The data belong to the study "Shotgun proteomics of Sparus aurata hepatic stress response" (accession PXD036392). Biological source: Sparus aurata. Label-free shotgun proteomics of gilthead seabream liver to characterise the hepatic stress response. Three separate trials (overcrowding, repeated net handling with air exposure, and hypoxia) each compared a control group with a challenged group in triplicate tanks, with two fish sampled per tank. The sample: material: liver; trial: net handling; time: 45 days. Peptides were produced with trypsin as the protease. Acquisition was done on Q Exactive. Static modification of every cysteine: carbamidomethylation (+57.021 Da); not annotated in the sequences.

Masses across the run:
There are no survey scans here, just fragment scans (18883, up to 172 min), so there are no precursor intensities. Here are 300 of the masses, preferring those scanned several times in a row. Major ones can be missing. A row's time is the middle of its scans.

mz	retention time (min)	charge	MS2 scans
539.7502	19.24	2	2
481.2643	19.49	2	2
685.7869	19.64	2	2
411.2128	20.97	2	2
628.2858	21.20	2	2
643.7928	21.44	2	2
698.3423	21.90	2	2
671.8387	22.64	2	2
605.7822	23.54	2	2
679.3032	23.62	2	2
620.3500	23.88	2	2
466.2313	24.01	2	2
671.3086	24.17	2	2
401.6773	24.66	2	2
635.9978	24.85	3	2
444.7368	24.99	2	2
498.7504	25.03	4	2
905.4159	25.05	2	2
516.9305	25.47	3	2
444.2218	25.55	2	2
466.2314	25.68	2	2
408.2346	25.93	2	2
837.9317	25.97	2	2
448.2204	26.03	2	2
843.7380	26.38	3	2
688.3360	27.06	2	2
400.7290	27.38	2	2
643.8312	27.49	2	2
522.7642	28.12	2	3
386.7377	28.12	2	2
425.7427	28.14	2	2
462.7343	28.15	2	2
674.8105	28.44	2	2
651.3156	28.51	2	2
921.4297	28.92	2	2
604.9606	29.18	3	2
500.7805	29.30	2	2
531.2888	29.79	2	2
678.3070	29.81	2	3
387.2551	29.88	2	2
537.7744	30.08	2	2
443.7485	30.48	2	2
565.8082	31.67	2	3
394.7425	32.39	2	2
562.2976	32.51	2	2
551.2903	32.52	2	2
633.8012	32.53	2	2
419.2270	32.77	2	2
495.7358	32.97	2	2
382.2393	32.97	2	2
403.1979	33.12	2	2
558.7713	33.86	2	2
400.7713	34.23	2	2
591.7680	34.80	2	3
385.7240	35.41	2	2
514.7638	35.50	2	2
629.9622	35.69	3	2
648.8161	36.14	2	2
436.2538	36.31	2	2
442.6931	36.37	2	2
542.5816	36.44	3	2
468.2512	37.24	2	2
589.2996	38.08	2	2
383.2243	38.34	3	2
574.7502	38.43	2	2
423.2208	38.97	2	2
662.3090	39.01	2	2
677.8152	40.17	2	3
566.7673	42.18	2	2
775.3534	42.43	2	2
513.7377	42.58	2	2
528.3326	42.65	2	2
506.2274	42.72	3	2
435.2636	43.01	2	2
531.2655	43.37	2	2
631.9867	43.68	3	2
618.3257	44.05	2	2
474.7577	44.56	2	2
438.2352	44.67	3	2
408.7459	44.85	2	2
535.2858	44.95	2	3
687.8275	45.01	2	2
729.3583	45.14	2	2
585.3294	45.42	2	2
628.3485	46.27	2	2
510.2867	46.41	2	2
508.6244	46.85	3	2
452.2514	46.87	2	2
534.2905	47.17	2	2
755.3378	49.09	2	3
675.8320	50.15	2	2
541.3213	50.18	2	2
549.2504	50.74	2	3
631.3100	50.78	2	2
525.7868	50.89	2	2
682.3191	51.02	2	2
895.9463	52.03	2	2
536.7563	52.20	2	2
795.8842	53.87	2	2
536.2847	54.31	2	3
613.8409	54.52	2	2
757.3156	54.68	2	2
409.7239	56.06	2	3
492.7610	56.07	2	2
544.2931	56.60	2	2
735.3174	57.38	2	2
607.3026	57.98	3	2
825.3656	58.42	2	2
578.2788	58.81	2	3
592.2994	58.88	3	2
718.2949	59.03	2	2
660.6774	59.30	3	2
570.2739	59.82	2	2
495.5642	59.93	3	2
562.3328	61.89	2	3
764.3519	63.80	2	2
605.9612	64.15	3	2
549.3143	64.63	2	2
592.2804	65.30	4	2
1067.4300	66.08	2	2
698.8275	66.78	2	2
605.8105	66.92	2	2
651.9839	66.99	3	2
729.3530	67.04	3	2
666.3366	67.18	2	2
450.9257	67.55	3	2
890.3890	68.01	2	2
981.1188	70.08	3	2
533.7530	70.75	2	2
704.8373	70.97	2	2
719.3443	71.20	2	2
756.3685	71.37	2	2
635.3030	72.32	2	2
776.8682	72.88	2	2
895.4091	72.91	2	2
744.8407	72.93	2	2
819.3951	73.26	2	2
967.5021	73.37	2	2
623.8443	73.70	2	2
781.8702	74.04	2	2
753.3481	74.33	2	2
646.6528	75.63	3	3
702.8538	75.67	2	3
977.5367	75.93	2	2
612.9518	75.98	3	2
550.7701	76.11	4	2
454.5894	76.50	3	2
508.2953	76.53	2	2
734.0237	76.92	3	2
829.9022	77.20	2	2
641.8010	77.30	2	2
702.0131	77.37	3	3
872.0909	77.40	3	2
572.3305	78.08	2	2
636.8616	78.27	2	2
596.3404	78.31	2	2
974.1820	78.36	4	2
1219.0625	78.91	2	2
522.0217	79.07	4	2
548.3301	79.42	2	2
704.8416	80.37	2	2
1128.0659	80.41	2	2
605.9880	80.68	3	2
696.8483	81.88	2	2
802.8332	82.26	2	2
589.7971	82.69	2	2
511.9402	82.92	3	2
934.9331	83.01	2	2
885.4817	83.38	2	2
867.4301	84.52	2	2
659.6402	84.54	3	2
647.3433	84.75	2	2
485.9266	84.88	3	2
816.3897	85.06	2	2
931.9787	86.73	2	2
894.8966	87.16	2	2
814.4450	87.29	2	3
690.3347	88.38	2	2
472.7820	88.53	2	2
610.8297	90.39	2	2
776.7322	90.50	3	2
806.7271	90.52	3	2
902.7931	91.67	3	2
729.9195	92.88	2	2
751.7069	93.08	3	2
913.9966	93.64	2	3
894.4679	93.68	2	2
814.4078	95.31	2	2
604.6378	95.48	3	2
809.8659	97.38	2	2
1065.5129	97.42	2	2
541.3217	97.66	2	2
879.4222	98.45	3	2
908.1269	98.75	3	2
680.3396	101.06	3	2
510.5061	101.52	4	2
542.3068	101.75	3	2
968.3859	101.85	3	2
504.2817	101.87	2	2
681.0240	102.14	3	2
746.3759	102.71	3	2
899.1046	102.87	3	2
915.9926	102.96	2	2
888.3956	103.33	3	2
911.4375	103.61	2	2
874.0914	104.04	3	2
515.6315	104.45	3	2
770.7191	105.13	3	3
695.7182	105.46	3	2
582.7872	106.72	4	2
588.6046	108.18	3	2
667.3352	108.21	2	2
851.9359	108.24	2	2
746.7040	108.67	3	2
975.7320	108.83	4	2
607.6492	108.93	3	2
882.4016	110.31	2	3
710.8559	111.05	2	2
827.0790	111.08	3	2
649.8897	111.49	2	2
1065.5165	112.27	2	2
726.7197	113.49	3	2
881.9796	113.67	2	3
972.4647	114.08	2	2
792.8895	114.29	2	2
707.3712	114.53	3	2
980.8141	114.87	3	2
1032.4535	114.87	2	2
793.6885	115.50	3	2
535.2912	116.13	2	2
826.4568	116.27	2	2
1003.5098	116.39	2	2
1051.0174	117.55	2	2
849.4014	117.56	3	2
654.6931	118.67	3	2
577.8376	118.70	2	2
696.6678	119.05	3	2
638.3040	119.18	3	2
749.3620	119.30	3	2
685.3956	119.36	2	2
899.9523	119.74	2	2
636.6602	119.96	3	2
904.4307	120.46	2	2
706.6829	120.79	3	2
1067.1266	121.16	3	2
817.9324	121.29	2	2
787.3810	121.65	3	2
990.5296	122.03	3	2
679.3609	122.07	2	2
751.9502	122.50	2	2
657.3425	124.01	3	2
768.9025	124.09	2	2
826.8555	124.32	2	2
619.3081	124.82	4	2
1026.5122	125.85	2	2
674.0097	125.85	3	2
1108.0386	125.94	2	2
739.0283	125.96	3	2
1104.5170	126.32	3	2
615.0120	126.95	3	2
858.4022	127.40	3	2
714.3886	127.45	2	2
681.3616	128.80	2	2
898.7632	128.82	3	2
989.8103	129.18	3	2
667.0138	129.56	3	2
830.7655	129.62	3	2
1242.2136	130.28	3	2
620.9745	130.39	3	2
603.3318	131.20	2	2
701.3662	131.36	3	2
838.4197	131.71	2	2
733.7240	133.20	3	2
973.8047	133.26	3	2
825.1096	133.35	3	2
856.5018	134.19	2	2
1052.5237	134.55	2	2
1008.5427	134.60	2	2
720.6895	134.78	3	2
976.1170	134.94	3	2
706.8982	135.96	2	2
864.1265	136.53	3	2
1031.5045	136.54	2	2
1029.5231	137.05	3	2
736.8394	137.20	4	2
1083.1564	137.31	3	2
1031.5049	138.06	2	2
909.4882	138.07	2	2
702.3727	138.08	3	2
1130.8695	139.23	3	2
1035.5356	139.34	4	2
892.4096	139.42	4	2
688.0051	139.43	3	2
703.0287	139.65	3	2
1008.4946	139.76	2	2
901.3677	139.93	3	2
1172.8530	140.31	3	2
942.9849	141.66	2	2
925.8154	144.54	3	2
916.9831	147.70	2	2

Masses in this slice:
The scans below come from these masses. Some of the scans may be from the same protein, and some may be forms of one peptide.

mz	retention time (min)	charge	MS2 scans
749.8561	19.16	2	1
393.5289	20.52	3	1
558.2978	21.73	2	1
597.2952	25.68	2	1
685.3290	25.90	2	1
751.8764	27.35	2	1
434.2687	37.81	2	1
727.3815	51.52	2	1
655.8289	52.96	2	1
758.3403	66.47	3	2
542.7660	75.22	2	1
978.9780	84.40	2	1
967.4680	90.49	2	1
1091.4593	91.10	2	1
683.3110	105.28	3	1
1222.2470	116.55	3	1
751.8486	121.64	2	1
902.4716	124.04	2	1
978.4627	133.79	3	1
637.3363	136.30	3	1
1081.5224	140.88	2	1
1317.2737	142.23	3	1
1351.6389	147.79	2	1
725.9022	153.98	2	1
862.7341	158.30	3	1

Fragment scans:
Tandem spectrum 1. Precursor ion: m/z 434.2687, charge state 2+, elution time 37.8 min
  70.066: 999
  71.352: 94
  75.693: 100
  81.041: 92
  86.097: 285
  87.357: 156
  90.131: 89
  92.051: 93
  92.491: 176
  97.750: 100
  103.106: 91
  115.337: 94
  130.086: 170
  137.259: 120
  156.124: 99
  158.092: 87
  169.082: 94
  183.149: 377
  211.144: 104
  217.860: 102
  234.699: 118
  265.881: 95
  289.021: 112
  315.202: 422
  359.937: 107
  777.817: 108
Possible identities:
1) IPLKPDGK (confidence 0.60)
2) something else (confidence 0.40)
From: RNA-binding protein 28 (RBM28, A0A671YBH2), if the peptide is right
Labelled peaks: b2 = 211.144, y1-NH3 = 130.086, a2 = 183.149, P immonium = 70.066, L/I immonium = 86.097

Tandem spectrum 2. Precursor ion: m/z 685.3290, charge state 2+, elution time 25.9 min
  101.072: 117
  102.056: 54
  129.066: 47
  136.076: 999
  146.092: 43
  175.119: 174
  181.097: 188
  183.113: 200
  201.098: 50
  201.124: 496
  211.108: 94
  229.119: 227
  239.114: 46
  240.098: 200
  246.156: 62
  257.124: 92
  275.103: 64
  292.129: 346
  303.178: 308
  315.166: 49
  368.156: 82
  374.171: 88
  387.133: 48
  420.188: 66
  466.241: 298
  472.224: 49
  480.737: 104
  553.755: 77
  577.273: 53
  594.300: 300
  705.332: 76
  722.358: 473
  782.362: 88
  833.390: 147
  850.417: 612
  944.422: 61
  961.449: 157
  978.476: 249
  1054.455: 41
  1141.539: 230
Possible identities:
1) EVYQQQQYGAR (confidence 0.99)
From: Heterogeneous nuclear ribonucleoprotein A/B (HNRNPAB, A0A671VDB1)
Labelled peaks: y1 = 175.119, y2 = 246.156, y3 = 303.178, y4 = 466.241, y5 = 594.300, y6 = 722.358, y7 = 850.417, y8 = 978.476, y9 = 1141.539, b2 = 229.119, y5-NH3 = 577.273, y6-NH3 = 705.332, y7-NH3 = 833.390, y8-NH3 = 961.449, b2-H2O = 211.108, b3-H2O = 374.171, a1 = 102.056, a2 = 201.124, internal GA = 129.066, internal QQ = 257.124, internal YQ = 292.129, internal YQQ = 420.188, Q immonium = 101.072, Y immonium = 136.076

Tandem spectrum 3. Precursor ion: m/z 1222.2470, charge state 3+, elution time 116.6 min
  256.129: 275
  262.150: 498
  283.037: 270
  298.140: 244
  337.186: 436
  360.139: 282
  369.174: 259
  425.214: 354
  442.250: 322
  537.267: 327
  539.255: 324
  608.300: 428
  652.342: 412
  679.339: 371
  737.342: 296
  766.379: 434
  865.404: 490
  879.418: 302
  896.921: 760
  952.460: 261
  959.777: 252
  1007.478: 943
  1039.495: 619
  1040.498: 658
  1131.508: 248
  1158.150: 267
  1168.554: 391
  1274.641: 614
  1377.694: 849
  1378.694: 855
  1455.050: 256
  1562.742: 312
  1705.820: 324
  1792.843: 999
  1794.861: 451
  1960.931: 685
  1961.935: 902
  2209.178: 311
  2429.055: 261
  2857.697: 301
Possible identities:
1) AAPAPAEAAEQPAVTEEAPAPASCPLQSWNLNYSR (confidence 0.90)
From: a variant or close relative of Reticulon (rtn4a, A0A671YGD4)
Labelled peaks: y2 = 262.150, y3 = 425.214, y4 = 539.255, y5 = 652.342, y6 = 766.379, y7 = 952.460, y8 = 1039.495, y11 = 1377.694, y15 = 1792.843, y15 2+ = 896.921, y17 = 1960.931, b7 = 608.300, b8 = 679.339, b10 = 879.418, b11 = 1007.478, b14 = 1274.641, internal PAS = 256.129, internal PAE = 298.140, internal APAP = 337.186, internal TEE = 360.139, internal APAE = 369.174, internal PAPAEA = 537.267, y8 13C = 1040.498, y11 13C = 1378.694, y17 13C = 1961.935

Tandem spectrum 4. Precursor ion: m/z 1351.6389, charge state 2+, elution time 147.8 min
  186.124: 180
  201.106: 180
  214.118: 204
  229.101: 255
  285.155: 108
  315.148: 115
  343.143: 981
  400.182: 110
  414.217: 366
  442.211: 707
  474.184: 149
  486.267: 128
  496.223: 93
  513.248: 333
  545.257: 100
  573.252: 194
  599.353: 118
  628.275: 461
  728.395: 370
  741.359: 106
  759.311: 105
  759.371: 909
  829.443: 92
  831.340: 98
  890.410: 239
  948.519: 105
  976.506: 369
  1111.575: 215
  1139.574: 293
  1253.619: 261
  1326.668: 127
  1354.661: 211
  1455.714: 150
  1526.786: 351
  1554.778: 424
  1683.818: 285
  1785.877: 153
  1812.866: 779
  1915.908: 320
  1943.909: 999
Possible identities:
1) TLRDIETFYNTTVEEMPMNVADL (confidence 0.99)
From: RNA helicase (LOC115589498, A0A671XKQ0)
Labelled peaks: y7 = 759.371, y8 = 890.410, b4 = 486.267, b5 = 599.353, b6 = 728.395, b7 = 829.443, b8 = 976.506, b9 = 1139.574, b10 = 1253.619, b11 = 1354.661, b12 = 1455.714, b13 = 1554.778, b14 = 1683.818, b15 = 1812.866, b16 = 1943.909, y7-H2O = 741.359, a8 = 948.519, a9 = 1111.575, a11 = 1326.668, a13 = 1526.786, a16 = 1915.908, internal NV-CO = 186.124, internal MP-CO = 201.106, internal NV = 214.118, internal MP = 229.101, internal NVA = 285.155, internal PMN = 343.143, internal NVAD = 400.182, internal PMNV = 442.211, internal MPMN = 474.184, internal PMNVA = 513.248, internal PMNVAD = 628.275

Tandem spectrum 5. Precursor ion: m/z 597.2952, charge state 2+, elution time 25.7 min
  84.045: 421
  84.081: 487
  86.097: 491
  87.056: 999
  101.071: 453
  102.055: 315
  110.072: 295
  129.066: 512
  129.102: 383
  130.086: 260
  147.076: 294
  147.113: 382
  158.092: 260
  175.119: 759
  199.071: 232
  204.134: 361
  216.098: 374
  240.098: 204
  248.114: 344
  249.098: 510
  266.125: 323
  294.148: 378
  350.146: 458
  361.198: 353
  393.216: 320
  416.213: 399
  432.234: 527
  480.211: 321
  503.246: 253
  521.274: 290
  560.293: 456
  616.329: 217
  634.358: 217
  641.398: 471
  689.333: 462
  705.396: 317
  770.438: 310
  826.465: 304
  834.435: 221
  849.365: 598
Possible identities:
1) SSNAEAIQVM[Oxidation]K (confidence 0.99)
From: chymotrypsin (CTRB2, A0A671VC77)
Labelled peaks: y1 = 147.113, y2 = 294.148, y3 = 393.216, y4 = 521.274, y5 = 634.358, y6 = 705.396, y7 = 834.435, y1-H2O = 129.102, y1-NH3 = 130.086, y6-CH4SO = 641.398, y7-CH4SO = 770.438, a2 = 147.076, E-H2O immonium = 84.045, K-NH3 immonium = 84.081, L/I immonium = 86.097, N immonium = 87.056, Q immonium = 101.071, E immonium = 102.055
Probable co-eluting peptide: TNQCEQAWR (2+), giving y1 = 175.119, b2 = 216.098, y2 = 361.198, y3 = 432.234, y4 = 560.293, y5 = 689.333, y6 = 849.365

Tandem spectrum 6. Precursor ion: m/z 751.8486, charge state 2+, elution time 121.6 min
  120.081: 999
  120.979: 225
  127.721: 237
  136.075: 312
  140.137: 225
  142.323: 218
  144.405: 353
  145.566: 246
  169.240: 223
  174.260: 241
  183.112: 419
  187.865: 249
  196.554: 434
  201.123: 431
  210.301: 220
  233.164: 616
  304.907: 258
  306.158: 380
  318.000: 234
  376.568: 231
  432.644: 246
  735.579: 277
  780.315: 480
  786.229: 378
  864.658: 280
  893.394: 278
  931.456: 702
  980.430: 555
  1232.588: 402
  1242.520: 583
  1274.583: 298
Possible identities:
1) IFDFSLTEEDMR (confidence 0.90)
From: alcohol dehydrogenase (NADP(+)) (zgc:56622, A0A671UPM2)
Labelled peaks: y2 = 306.158, y6 = 780.315, y7 = 893.394, y8 = 980.430, y10 = 1242.520, a2 = 233.164, F immonium = 120.081

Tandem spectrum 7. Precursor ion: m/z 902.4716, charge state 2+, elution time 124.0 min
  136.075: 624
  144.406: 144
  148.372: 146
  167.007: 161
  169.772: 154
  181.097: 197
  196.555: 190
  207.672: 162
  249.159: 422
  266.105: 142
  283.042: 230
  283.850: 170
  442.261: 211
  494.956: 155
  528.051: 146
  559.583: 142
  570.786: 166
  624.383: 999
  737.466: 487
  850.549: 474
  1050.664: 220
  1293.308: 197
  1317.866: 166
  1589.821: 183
Possible identities:
1) YIDSDCSLLLPAPLAR (confidence 0.90)
From: Zgc:64106 (zgc:64106, A0A671U413)
Labelled peaks: y6 = 624.383, y7 = 737.466, y8 = 850.549, y10 = 1050.664, a2 = 249.159, Y immonium = 136.075

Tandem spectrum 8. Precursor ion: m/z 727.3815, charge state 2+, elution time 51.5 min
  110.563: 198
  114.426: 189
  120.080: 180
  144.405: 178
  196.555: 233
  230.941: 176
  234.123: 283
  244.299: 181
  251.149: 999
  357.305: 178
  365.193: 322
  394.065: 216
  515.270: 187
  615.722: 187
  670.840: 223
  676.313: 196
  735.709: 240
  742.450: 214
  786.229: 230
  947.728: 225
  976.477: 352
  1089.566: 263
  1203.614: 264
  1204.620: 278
Possible identities:
1) LHNIICTNELAR (confidence 0.90)
From: Zgc:64106 (zgc:64106, A0A671U413)
Labelled peaks: y8 = 976.477, y9 = 1089.566, y10 = 1203.614, y11 2+ = 670.840, b2 = 251.149, b3 = 365.193, y10 13C = 1204.620

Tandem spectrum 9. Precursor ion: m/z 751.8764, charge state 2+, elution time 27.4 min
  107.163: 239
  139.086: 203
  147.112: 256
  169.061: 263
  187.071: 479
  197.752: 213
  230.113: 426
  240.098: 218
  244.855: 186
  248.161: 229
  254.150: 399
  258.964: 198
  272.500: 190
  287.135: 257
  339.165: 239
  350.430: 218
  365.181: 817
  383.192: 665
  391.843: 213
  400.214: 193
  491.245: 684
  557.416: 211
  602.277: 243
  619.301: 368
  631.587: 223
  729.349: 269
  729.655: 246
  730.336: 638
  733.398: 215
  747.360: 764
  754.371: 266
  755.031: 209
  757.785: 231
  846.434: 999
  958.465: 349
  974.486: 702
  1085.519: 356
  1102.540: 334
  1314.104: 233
Possible identities:
1) EGLTQQVQQSQEK (confidence 0.99)
From: Protein phosphatase 1 regulatory subunit 21 (PPP1R21, A0A671YQL8)
Labelled peaks: y1 = 147.112, y4 = 491.245, y5 = 619.301, y6 = 747.360, y7 = 846.434, y8 = 974.486, y9 = 1102.540, b2 = 187.071, y5-NH3 = 602.277, y6-H2O = 729.349, y6-NH3 = 730.336, y6-H2O 2+ = 365.181, y9-NH3 = 1085.519, b2-H2O = 169.061, b4-H2O = 383.192, internal TQ = 230.113, internal GLTQ = 400.214

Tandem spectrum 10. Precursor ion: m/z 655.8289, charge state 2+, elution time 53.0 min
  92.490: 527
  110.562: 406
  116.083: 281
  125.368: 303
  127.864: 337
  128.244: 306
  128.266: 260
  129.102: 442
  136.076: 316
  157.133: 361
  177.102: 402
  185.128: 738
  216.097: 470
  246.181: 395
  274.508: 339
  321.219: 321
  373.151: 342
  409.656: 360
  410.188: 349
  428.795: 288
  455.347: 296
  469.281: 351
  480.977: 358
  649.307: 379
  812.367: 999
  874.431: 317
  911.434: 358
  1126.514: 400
Possible identities:
1) ALSQVYGTVCGR (confidence 0.90)
From: Kynurenine--oxoglutarate transaminase 3 (KYAT3, A0A671V3W6)
Labelled peaks: y6 = 649.307, y7 = 812.367, y8 = 911.434, y10 = 1126.514, b2 = 185.128, a2 = 157.133, Y immonium = 136.076

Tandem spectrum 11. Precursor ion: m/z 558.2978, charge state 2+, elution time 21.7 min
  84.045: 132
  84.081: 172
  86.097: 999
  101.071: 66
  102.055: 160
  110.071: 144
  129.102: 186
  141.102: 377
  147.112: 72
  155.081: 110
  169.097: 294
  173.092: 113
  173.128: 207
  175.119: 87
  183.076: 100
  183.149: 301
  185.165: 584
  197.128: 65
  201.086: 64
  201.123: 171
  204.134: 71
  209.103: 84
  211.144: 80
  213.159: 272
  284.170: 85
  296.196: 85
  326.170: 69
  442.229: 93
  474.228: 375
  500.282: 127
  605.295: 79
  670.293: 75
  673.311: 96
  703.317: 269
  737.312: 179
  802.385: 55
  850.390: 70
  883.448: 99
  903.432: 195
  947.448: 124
Possible identities:
1) IVTVSSMNHK (confidence 0.99)
From: Zgc:64106 (zgc:64106, A0A671U413)
Labelled peaks: y1 = 147.112, y2 = 284.170, y6 = 703.317, y7 = 802.385, y8 = 903.432, b2 = 213.159, y1-H2O = 129.102, b3-H2O = 296.196, a2 = 185.165, K-NH3 immonium = 84.081, L/I immonium = 86.097, H immonium = 110.071

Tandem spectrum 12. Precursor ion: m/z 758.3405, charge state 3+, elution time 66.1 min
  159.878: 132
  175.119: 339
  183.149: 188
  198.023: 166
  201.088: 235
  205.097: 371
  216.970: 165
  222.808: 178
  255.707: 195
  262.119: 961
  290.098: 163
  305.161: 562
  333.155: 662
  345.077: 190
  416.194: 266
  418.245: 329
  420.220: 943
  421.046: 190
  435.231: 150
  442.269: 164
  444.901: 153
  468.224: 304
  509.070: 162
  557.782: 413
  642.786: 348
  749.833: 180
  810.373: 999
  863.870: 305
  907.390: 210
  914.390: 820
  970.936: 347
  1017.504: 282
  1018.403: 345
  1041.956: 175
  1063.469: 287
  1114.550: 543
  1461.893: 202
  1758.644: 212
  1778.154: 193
Possible identities:
1) FGGAITNDVDDRSN[Deamidated]GAFDGSTR (confidence 0.75)
2) FGGAITN[Deamidated]DVDDRSNGAFDGSTR (confidence 0.10)
Too few site-determining ions to place the modification firmly.
From: Soluble scavenger receptor cysteine-rich domain-containing protein SSC5D (LOC115573554, A0A671VY82)
Labelled peaks for the first candidate: y1 = 175.119, y4 = 420.220, y8 = 810.373, y16 2+ = 863.870, y17 2+ = 914.390, y18 2+ = 970.936, y21 2+ = 1063.469, b2 = 205.097, b3 = 262.119, b4 = 333.155, y9-H2O = 907.390, a4 = 305.161

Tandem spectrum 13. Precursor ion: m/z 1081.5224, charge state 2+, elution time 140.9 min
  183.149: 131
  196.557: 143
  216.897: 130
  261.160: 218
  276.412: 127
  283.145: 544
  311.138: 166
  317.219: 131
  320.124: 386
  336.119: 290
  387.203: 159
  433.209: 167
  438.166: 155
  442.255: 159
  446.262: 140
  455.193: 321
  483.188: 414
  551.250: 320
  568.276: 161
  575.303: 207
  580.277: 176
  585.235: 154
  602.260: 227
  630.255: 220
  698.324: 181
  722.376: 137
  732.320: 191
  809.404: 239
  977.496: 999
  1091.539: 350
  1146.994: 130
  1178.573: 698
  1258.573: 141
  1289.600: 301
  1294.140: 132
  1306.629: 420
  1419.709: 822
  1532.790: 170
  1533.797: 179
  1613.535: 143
Possible identities:
1) FYGDFILQSNPASFEEAVK (confidence 0.99)
From: B30.2/SPRY domain-containing protein (LOC115570778, A0A671Y0X7)
Labelled peaks: y3 = 317.219, y4 = 446.262, y5 = 575.303, y6 = 722.376, y7 = 809.404, y9 = 977.496, y10 = 1091.539, y11 = 1178.573, y12 = 1306.629, y13 = 1419.709, y14 = 1532.790, b2 = 311.138, b4 = 483.188, b5 = 630.255, y12-NH3 = 1289.600, a2 = 283.145, a4 = 455.193, a5 = 602.260, internal FI = 261.160, internal GDF = 320.124, internal YGD = 336.119, internal GDFI = 433.209, y14 13C = 1533.797

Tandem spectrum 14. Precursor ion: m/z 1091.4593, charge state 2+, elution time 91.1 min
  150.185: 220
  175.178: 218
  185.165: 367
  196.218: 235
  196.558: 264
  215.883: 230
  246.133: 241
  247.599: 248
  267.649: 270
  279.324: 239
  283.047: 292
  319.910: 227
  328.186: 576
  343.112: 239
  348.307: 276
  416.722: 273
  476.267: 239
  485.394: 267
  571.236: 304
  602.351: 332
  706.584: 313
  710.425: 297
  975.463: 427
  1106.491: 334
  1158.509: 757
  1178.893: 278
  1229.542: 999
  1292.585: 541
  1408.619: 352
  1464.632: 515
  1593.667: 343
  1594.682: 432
Possible identities:
1) TEQTEEGDWMEDEEQVVK (confidence 0.90)
From: Dihydropyrimidine dehydrogenase [NADP(+)] (DPYD, A0A671UTQ1)
Labelled peaks: y5 = 602.351, y8 = 975.463, y10 = 1292.585, y12 = 1464.632, y13 = 1593.667, b5-H2O = 571.236, y13 13C = 1594.682

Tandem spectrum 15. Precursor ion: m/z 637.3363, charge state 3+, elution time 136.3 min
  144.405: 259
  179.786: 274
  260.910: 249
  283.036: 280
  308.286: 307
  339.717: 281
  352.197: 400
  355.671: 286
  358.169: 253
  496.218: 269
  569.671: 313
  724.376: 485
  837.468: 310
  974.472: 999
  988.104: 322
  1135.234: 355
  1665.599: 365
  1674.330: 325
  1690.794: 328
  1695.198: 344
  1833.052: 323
Possible identities:
1) THLPFQLVPPGFWENK (confidence 0.90)
From: Sulfotransferase (SULT1C4, A0A671YMK0)
Labelled peaks: y8 = 974.472, b3 = 352.197, b6 = 724.376, b7 = 837.468

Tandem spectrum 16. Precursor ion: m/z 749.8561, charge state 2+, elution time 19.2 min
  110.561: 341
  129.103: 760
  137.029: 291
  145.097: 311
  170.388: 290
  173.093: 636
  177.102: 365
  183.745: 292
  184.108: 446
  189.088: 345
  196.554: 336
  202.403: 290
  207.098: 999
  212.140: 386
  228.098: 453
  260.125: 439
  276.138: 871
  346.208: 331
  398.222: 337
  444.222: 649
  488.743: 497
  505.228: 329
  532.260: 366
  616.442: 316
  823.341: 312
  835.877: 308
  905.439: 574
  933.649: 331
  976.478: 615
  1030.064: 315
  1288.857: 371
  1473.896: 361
Possible identities:
1) KNGMYDNRSSAQK (confidence 0.90)
From: Peptidylglycine alpha-amidating monooxygenase (PAM, A0A671VQY3)
Labelled peaks: y3 = 346.208, y8 = 905.439, b7 = 823.341, y1-H2O = 129.103, y8-H2O 2+ = 444.222

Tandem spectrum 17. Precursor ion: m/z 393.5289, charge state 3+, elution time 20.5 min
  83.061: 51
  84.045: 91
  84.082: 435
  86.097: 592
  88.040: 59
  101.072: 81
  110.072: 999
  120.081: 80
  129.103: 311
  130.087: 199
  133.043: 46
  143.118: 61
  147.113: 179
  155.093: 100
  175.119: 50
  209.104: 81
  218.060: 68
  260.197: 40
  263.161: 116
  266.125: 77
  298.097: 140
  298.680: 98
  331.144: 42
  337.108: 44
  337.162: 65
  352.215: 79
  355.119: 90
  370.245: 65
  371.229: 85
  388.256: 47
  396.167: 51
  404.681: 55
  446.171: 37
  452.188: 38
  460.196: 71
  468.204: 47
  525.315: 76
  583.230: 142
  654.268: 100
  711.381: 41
Possible identities:
1) HCGLDAHQLK (confidence 0.99)
From: Electron transfer flavoprotein-ubiquinone oxidoreductase (ETFDH, A0A671VQ53)
Labelled peaks: y1 = 147.113, y2 = 260.197, y3 = 388.256, y4 = 525.315, y4 2+ = 263.161, y5 2+ = 298.680, y6 = 711.381, b2 = 298.097, b3 = 355.119, b4 = 468.204, b5 = 583.230, b6 = 654.268, b7 2+ = 396.167, b8 2+ = 460.196, y1-H2O = 129.103, y1-NH3 = 130.087, y3-H2O = 370.245, y3-NH3 = 371.229, b3-H2O = 337.108, internal AH = 209.104, internal CG = 218.060, internal HQ = 266.125, internal CGL = 331.144, internal AHQ = 337.162, internal CGLD = 446.171, internal DAHQ = 452.188, Q-NH3 immonium = 84.045, K-NH3 immonium = 84.082, L/I immonium = 86.097, D immonium = 88.040, Q immonium = 101.072, H immonium = 110.072, C(cam) immonium = 133.043

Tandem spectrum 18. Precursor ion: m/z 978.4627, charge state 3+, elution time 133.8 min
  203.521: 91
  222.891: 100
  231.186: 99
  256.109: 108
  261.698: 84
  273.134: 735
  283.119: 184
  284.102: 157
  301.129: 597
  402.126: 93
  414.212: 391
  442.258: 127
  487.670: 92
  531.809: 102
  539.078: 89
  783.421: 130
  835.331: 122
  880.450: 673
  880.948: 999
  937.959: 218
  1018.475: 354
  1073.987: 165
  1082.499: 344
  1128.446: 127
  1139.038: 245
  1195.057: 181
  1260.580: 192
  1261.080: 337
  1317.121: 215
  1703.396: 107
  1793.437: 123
Possible identities:
1) NWIDQIECN[Deamidated]GLESTLAQCPQRPFR (confidence 0.90)
From: Soluble scavenger receptor cysteine-rich domain-containing protein SSC5D (LOC115573554, A0A671VY82)
Labelled peaks: y15 2+ = 880.450, y16 2+ = 937.959, y18 2+ = 1082.499, y19 2+ = 1139.038, y21 2+ = 1260.580, y22 2+ = 1317.121, b2 = 301.129, b3 = 414.212, y6-NH3 = 783.421, y18-NH3 2+ = 1073.987, b2-H2O = 283.119, b2-NH3 = 284.102, a2 = 273.134, y15 2+ 13C = 880.948, y21 2+ 13C = 1261.080

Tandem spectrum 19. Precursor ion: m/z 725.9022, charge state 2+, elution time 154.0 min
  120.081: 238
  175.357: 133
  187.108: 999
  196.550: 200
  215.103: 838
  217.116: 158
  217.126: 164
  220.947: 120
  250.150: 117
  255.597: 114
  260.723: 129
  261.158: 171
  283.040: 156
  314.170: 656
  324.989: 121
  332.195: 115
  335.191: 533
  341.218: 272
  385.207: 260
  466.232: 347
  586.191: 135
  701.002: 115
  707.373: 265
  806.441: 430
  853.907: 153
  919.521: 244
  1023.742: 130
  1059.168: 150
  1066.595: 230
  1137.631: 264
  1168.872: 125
Possible identities:
1) DVVAFLVQLMSTK (confidence 0.99)
From: asparaginase (ASPG, A0A671UXT4)
Labelled peaks: y3 = 335.191, y4 = 466.232, y6 = 707.373, y7 = 806.441, y8 = 919.521, y9 = 1066.595, y10 = 1137.631, b2 = 215.103, b3 = 314.170, b4 = 385.207, a2 = 187.108, internal FL = 261.158, internal AFL = 332.195, internal LVQ = 341.218, F immonium = 120.081

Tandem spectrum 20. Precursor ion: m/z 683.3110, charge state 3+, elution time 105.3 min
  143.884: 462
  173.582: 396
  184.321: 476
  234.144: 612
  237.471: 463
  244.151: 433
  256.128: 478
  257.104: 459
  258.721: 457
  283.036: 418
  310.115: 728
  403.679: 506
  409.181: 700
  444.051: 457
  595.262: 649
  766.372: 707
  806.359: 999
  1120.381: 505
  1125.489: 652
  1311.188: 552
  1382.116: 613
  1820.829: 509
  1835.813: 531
Possible identities:
1) HGDVWQTVCDTDWTLSK (confidence 0.90)
From: Soluble scavenger receptor cysteine-rich domain-containing protein SSC5D (LOC115573554, A0A671VY82)
Labelled peaks: y2 = 234.144, y9 = 1125.489, b3 = 310.115, b4 = 409.181, b5 = 595.262, y15-H2O = 1835.813, b7-H2O = 806.359, b7-H2O 2+ = 403.679

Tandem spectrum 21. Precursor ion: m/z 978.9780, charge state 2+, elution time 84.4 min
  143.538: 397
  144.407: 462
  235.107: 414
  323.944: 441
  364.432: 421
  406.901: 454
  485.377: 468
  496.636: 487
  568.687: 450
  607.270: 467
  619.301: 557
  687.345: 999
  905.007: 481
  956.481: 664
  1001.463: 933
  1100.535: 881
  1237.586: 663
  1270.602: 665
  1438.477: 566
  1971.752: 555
Possible identities:
1) SFATEAIHVGQEPEQWK (confidence 0.90)
From: Cystathionine gamma-lyase (CTH, A0A671Z3I2)
Labelled peaks: y5 = 687.345, y8 = 1001.463, y9 = 1100.535, y10 = 1237.586, y10 2+ = 619.301, b2 = 235.107, b6 = 607.270, b9 = 956.481, b12 = 1270.602

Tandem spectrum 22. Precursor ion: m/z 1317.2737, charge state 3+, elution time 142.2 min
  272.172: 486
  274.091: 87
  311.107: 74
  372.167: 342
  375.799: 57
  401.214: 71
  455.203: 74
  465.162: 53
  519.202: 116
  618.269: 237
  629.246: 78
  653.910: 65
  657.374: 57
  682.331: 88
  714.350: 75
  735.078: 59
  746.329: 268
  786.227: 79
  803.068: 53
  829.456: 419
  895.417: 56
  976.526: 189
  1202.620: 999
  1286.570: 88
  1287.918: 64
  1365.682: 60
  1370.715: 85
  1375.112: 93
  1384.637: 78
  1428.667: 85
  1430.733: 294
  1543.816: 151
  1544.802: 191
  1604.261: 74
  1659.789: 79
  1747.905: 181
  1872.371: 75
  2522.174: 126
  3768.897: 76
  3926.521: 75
Possible identities:
1) AHYM[Oxidation]VQPLAYHTPDCNCQGFIDLPEFPFALEPR (confidence 0.90)
From: Betaine homocysteine methyltransferase (BHMT, Q1KMD2)
Labelled peaks: y2 = 272.172, y3 = 401.214, y7 = 829.456, y8 = 976.526, y10 = 1202.620, y12 = 1430.733, y13 = 1543.816, y15 = 1747.905, b3 = 372.167, b4 = 519.202, b5 = 618.269, b6 = 746.329, b12 = 1428.667, b4-CH4SO = 455.203, b6-CH4SO = 682.331, internal YM[Oxidation] = 311.107

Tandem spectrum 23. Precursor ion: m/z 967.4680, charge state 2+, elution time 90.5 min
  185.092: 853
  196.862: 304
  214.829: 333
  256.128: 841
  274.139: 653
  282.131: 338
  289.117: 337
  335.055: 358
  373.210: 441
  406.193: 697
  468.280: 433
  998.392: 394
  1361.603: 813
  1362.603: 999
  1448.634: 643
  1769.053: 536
Possible identities:
1) TTAVLSPCGTYYTLN[Deamidated]GSK (confidence 0.75)
2) something else (confidence 0.25)
From: Very long-chain specific acyl-CoA dehydrogenase, mitochondrial (ACADVL, A0A671WET0), if the peptide is right
Labelled peaks: y4 = 406.193, y12 = 1361.603, y13 = 1448.634, b3 = 274.139, b4 = 373.210, b2-H2O = 185.092, b3-H2O = 256.128, b5-H2O = 468.280, y12 13C = 1362.603

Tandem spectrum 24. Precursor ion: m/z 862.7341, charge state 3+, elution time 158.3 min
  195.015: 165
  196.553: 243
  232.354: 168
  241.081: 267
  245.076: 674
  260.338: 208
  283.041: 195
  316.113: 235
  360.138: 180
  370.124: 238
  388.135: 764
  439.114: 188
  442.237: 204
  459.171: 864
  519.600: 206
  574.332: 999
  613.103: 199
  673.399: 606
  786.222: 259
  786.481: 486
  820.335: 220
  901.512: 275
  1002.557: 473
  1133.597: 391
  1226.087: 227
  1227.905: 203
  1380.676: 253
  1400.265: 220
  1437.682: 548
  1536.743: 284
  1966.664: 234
Possible identities:
1) [Acetyl]-TDEAFDVMVVGSCMTDLVSQALR (confidence 0.99)
From: Ribokinase (RBKS, A0A671TPA2)
Labelled peaks: y5 = 574.332, y6 = 673.399, y7 = 786.481, y8 = 901.512, y9 = 1002.557, y10 = 1133.597, y13 = 1437.682, y14 = 1536.743, b3 = 388.135, b4 = 459.171, b7 = 820.335, b2-H2O = 241.081, b3-H2O = 370.124, a3 = 360.138, internal DE = 245.076, internal DEA = 316.113

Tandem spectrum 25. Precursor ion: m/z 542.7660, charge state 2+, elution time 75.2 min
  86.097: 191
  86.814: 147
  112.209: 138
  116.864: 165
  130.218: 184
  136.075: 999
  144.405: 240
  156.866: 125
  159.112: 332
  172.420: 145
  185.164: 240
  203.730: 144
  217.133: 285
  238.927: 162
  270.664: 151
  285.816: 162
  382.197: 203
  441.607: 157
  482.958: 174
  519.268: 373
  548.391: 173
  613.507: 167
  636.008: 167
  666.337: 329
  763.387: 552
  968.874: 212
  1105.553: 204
Possible identities:
1) TGYPFGGMVR (confidence 0.90)
From: Anion exchange protein (SLC4A1, A0A671YQ03)
Labelled peaks: y5 = 519.268, y6 = 666.337, y7 = 763.387, y7 2+ = 382.197, Y immonium = 136.075

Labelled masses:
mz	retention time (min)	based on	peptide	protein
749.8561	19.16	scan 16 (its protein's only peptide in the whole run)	KNGMYDNRSSAQK	PAM (rests on one peptide)
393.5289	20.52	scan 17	HCGLDAHQLK	ETFDH
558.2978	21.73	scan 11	IVTVSSMNHK	Zgc:64106 (A0A671U413)
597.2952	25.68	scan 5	SSNAEAIQVM[Oxidation]K	CTRB2
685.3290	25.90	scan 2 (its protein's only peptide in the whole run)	EVYQQQQYGAR	HNRNPAB (rests on one peptide)
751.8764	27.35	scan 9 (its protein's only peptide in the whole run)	EGLTQQVQQSQEK	PPP1R21 (rests on one peptide)
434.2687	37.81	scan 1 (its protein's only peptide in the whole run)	IPLKPDGK (uncertain)	RBM28, if the peptide is right (rests on one peptide)
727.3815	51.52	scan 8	LHNIICTNELAR	Zgc:64106 (A0A671U413)
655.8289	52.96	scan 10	ALSQVYGTVCGR	KYAT3
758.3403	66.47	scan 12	FGGAITNDVDDRSN[Deamidated]GAFDGSTR (site uncertain)	Soluble scavenger receptor cysteine-rich domain-containing protein SSC5D (A0A671VY82)
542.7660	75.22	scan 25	TGYPFGGMVR	SLC4A1
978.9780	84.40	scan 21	SFATEAIHVGQEPEQWK	CTH
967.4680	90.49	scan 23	TTAVLSPCGTYYTLN[Deamidated]GSK (uncertain)	ACADVL, if the peptide is right
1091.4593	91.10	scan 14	TEQTEEGDWMEDEEQVVK	DPYD
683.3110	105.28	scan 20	HGDVWQTVCDTDWTLSK	Soluble scavenger receptor cysteine-rich domain-containing protein SSC5D (A0A671VY82)
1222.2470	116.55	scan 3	AAPAPAEAAEQPAVTEEAPAPASCPLQSWNLNYSR	a variant or close relative of rtn4a
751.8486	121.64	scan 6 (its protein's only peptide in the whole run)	IFDFSLTEEDMR	alcohol dehydrogenase (NADP(+)) (A0A671UPM2) (rests on one peptide)
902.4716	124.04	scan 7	YIDSDCSLLLPAPLAR	Zgc:64106 (A0A671U413)
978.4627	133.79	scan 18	NWIDQIECN[Deamidated]GLESTLAQCPQRPFR	Soluble scavenger receptor cysteine-rich domain-containing protein SSC5D (A0A671VY82)
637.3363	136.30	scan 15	THLPFQLVPPGFWENK	SULT1C4
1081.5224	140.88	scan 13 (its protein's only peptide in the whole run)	FYGDFILQSNPASFEEAVK	B30.2/SPRY domain-containing protein (A0A671Y0X7) (rests on one peptide)
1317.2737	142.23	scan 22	AHYM[Oxidation]VQPLAYHTPDCNCQGFIDLPEFPFALEPR	BHMT
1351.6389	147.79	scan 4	TLRDIETFYNTTVEEMPMNVADL	RNA helicase (A0A671XKQ0)
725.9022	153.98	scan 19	DVVAFLVQLMSTK	ASPG
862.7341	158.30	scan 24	[Acetyl]-TDEAFDVMVVGSCMTDLVSQALR	RBKS

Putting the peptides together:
- Scans 7, 8 and 11: 3 peptides of Zgc:64106 (zgc:64106, A0A671U413). These scans cover residues 173-182, 209-220 and 287-302 of its 321 residues.
- Scans 12, 18 and 20: 3 peptides of Soluble scavenger receptor cysteine-rich domain-containing protein SSC5D (LOC115573554, A0A671VY82). These scans cover residues 700-723, 760-776 and 1202-1223 of its 1270 residues.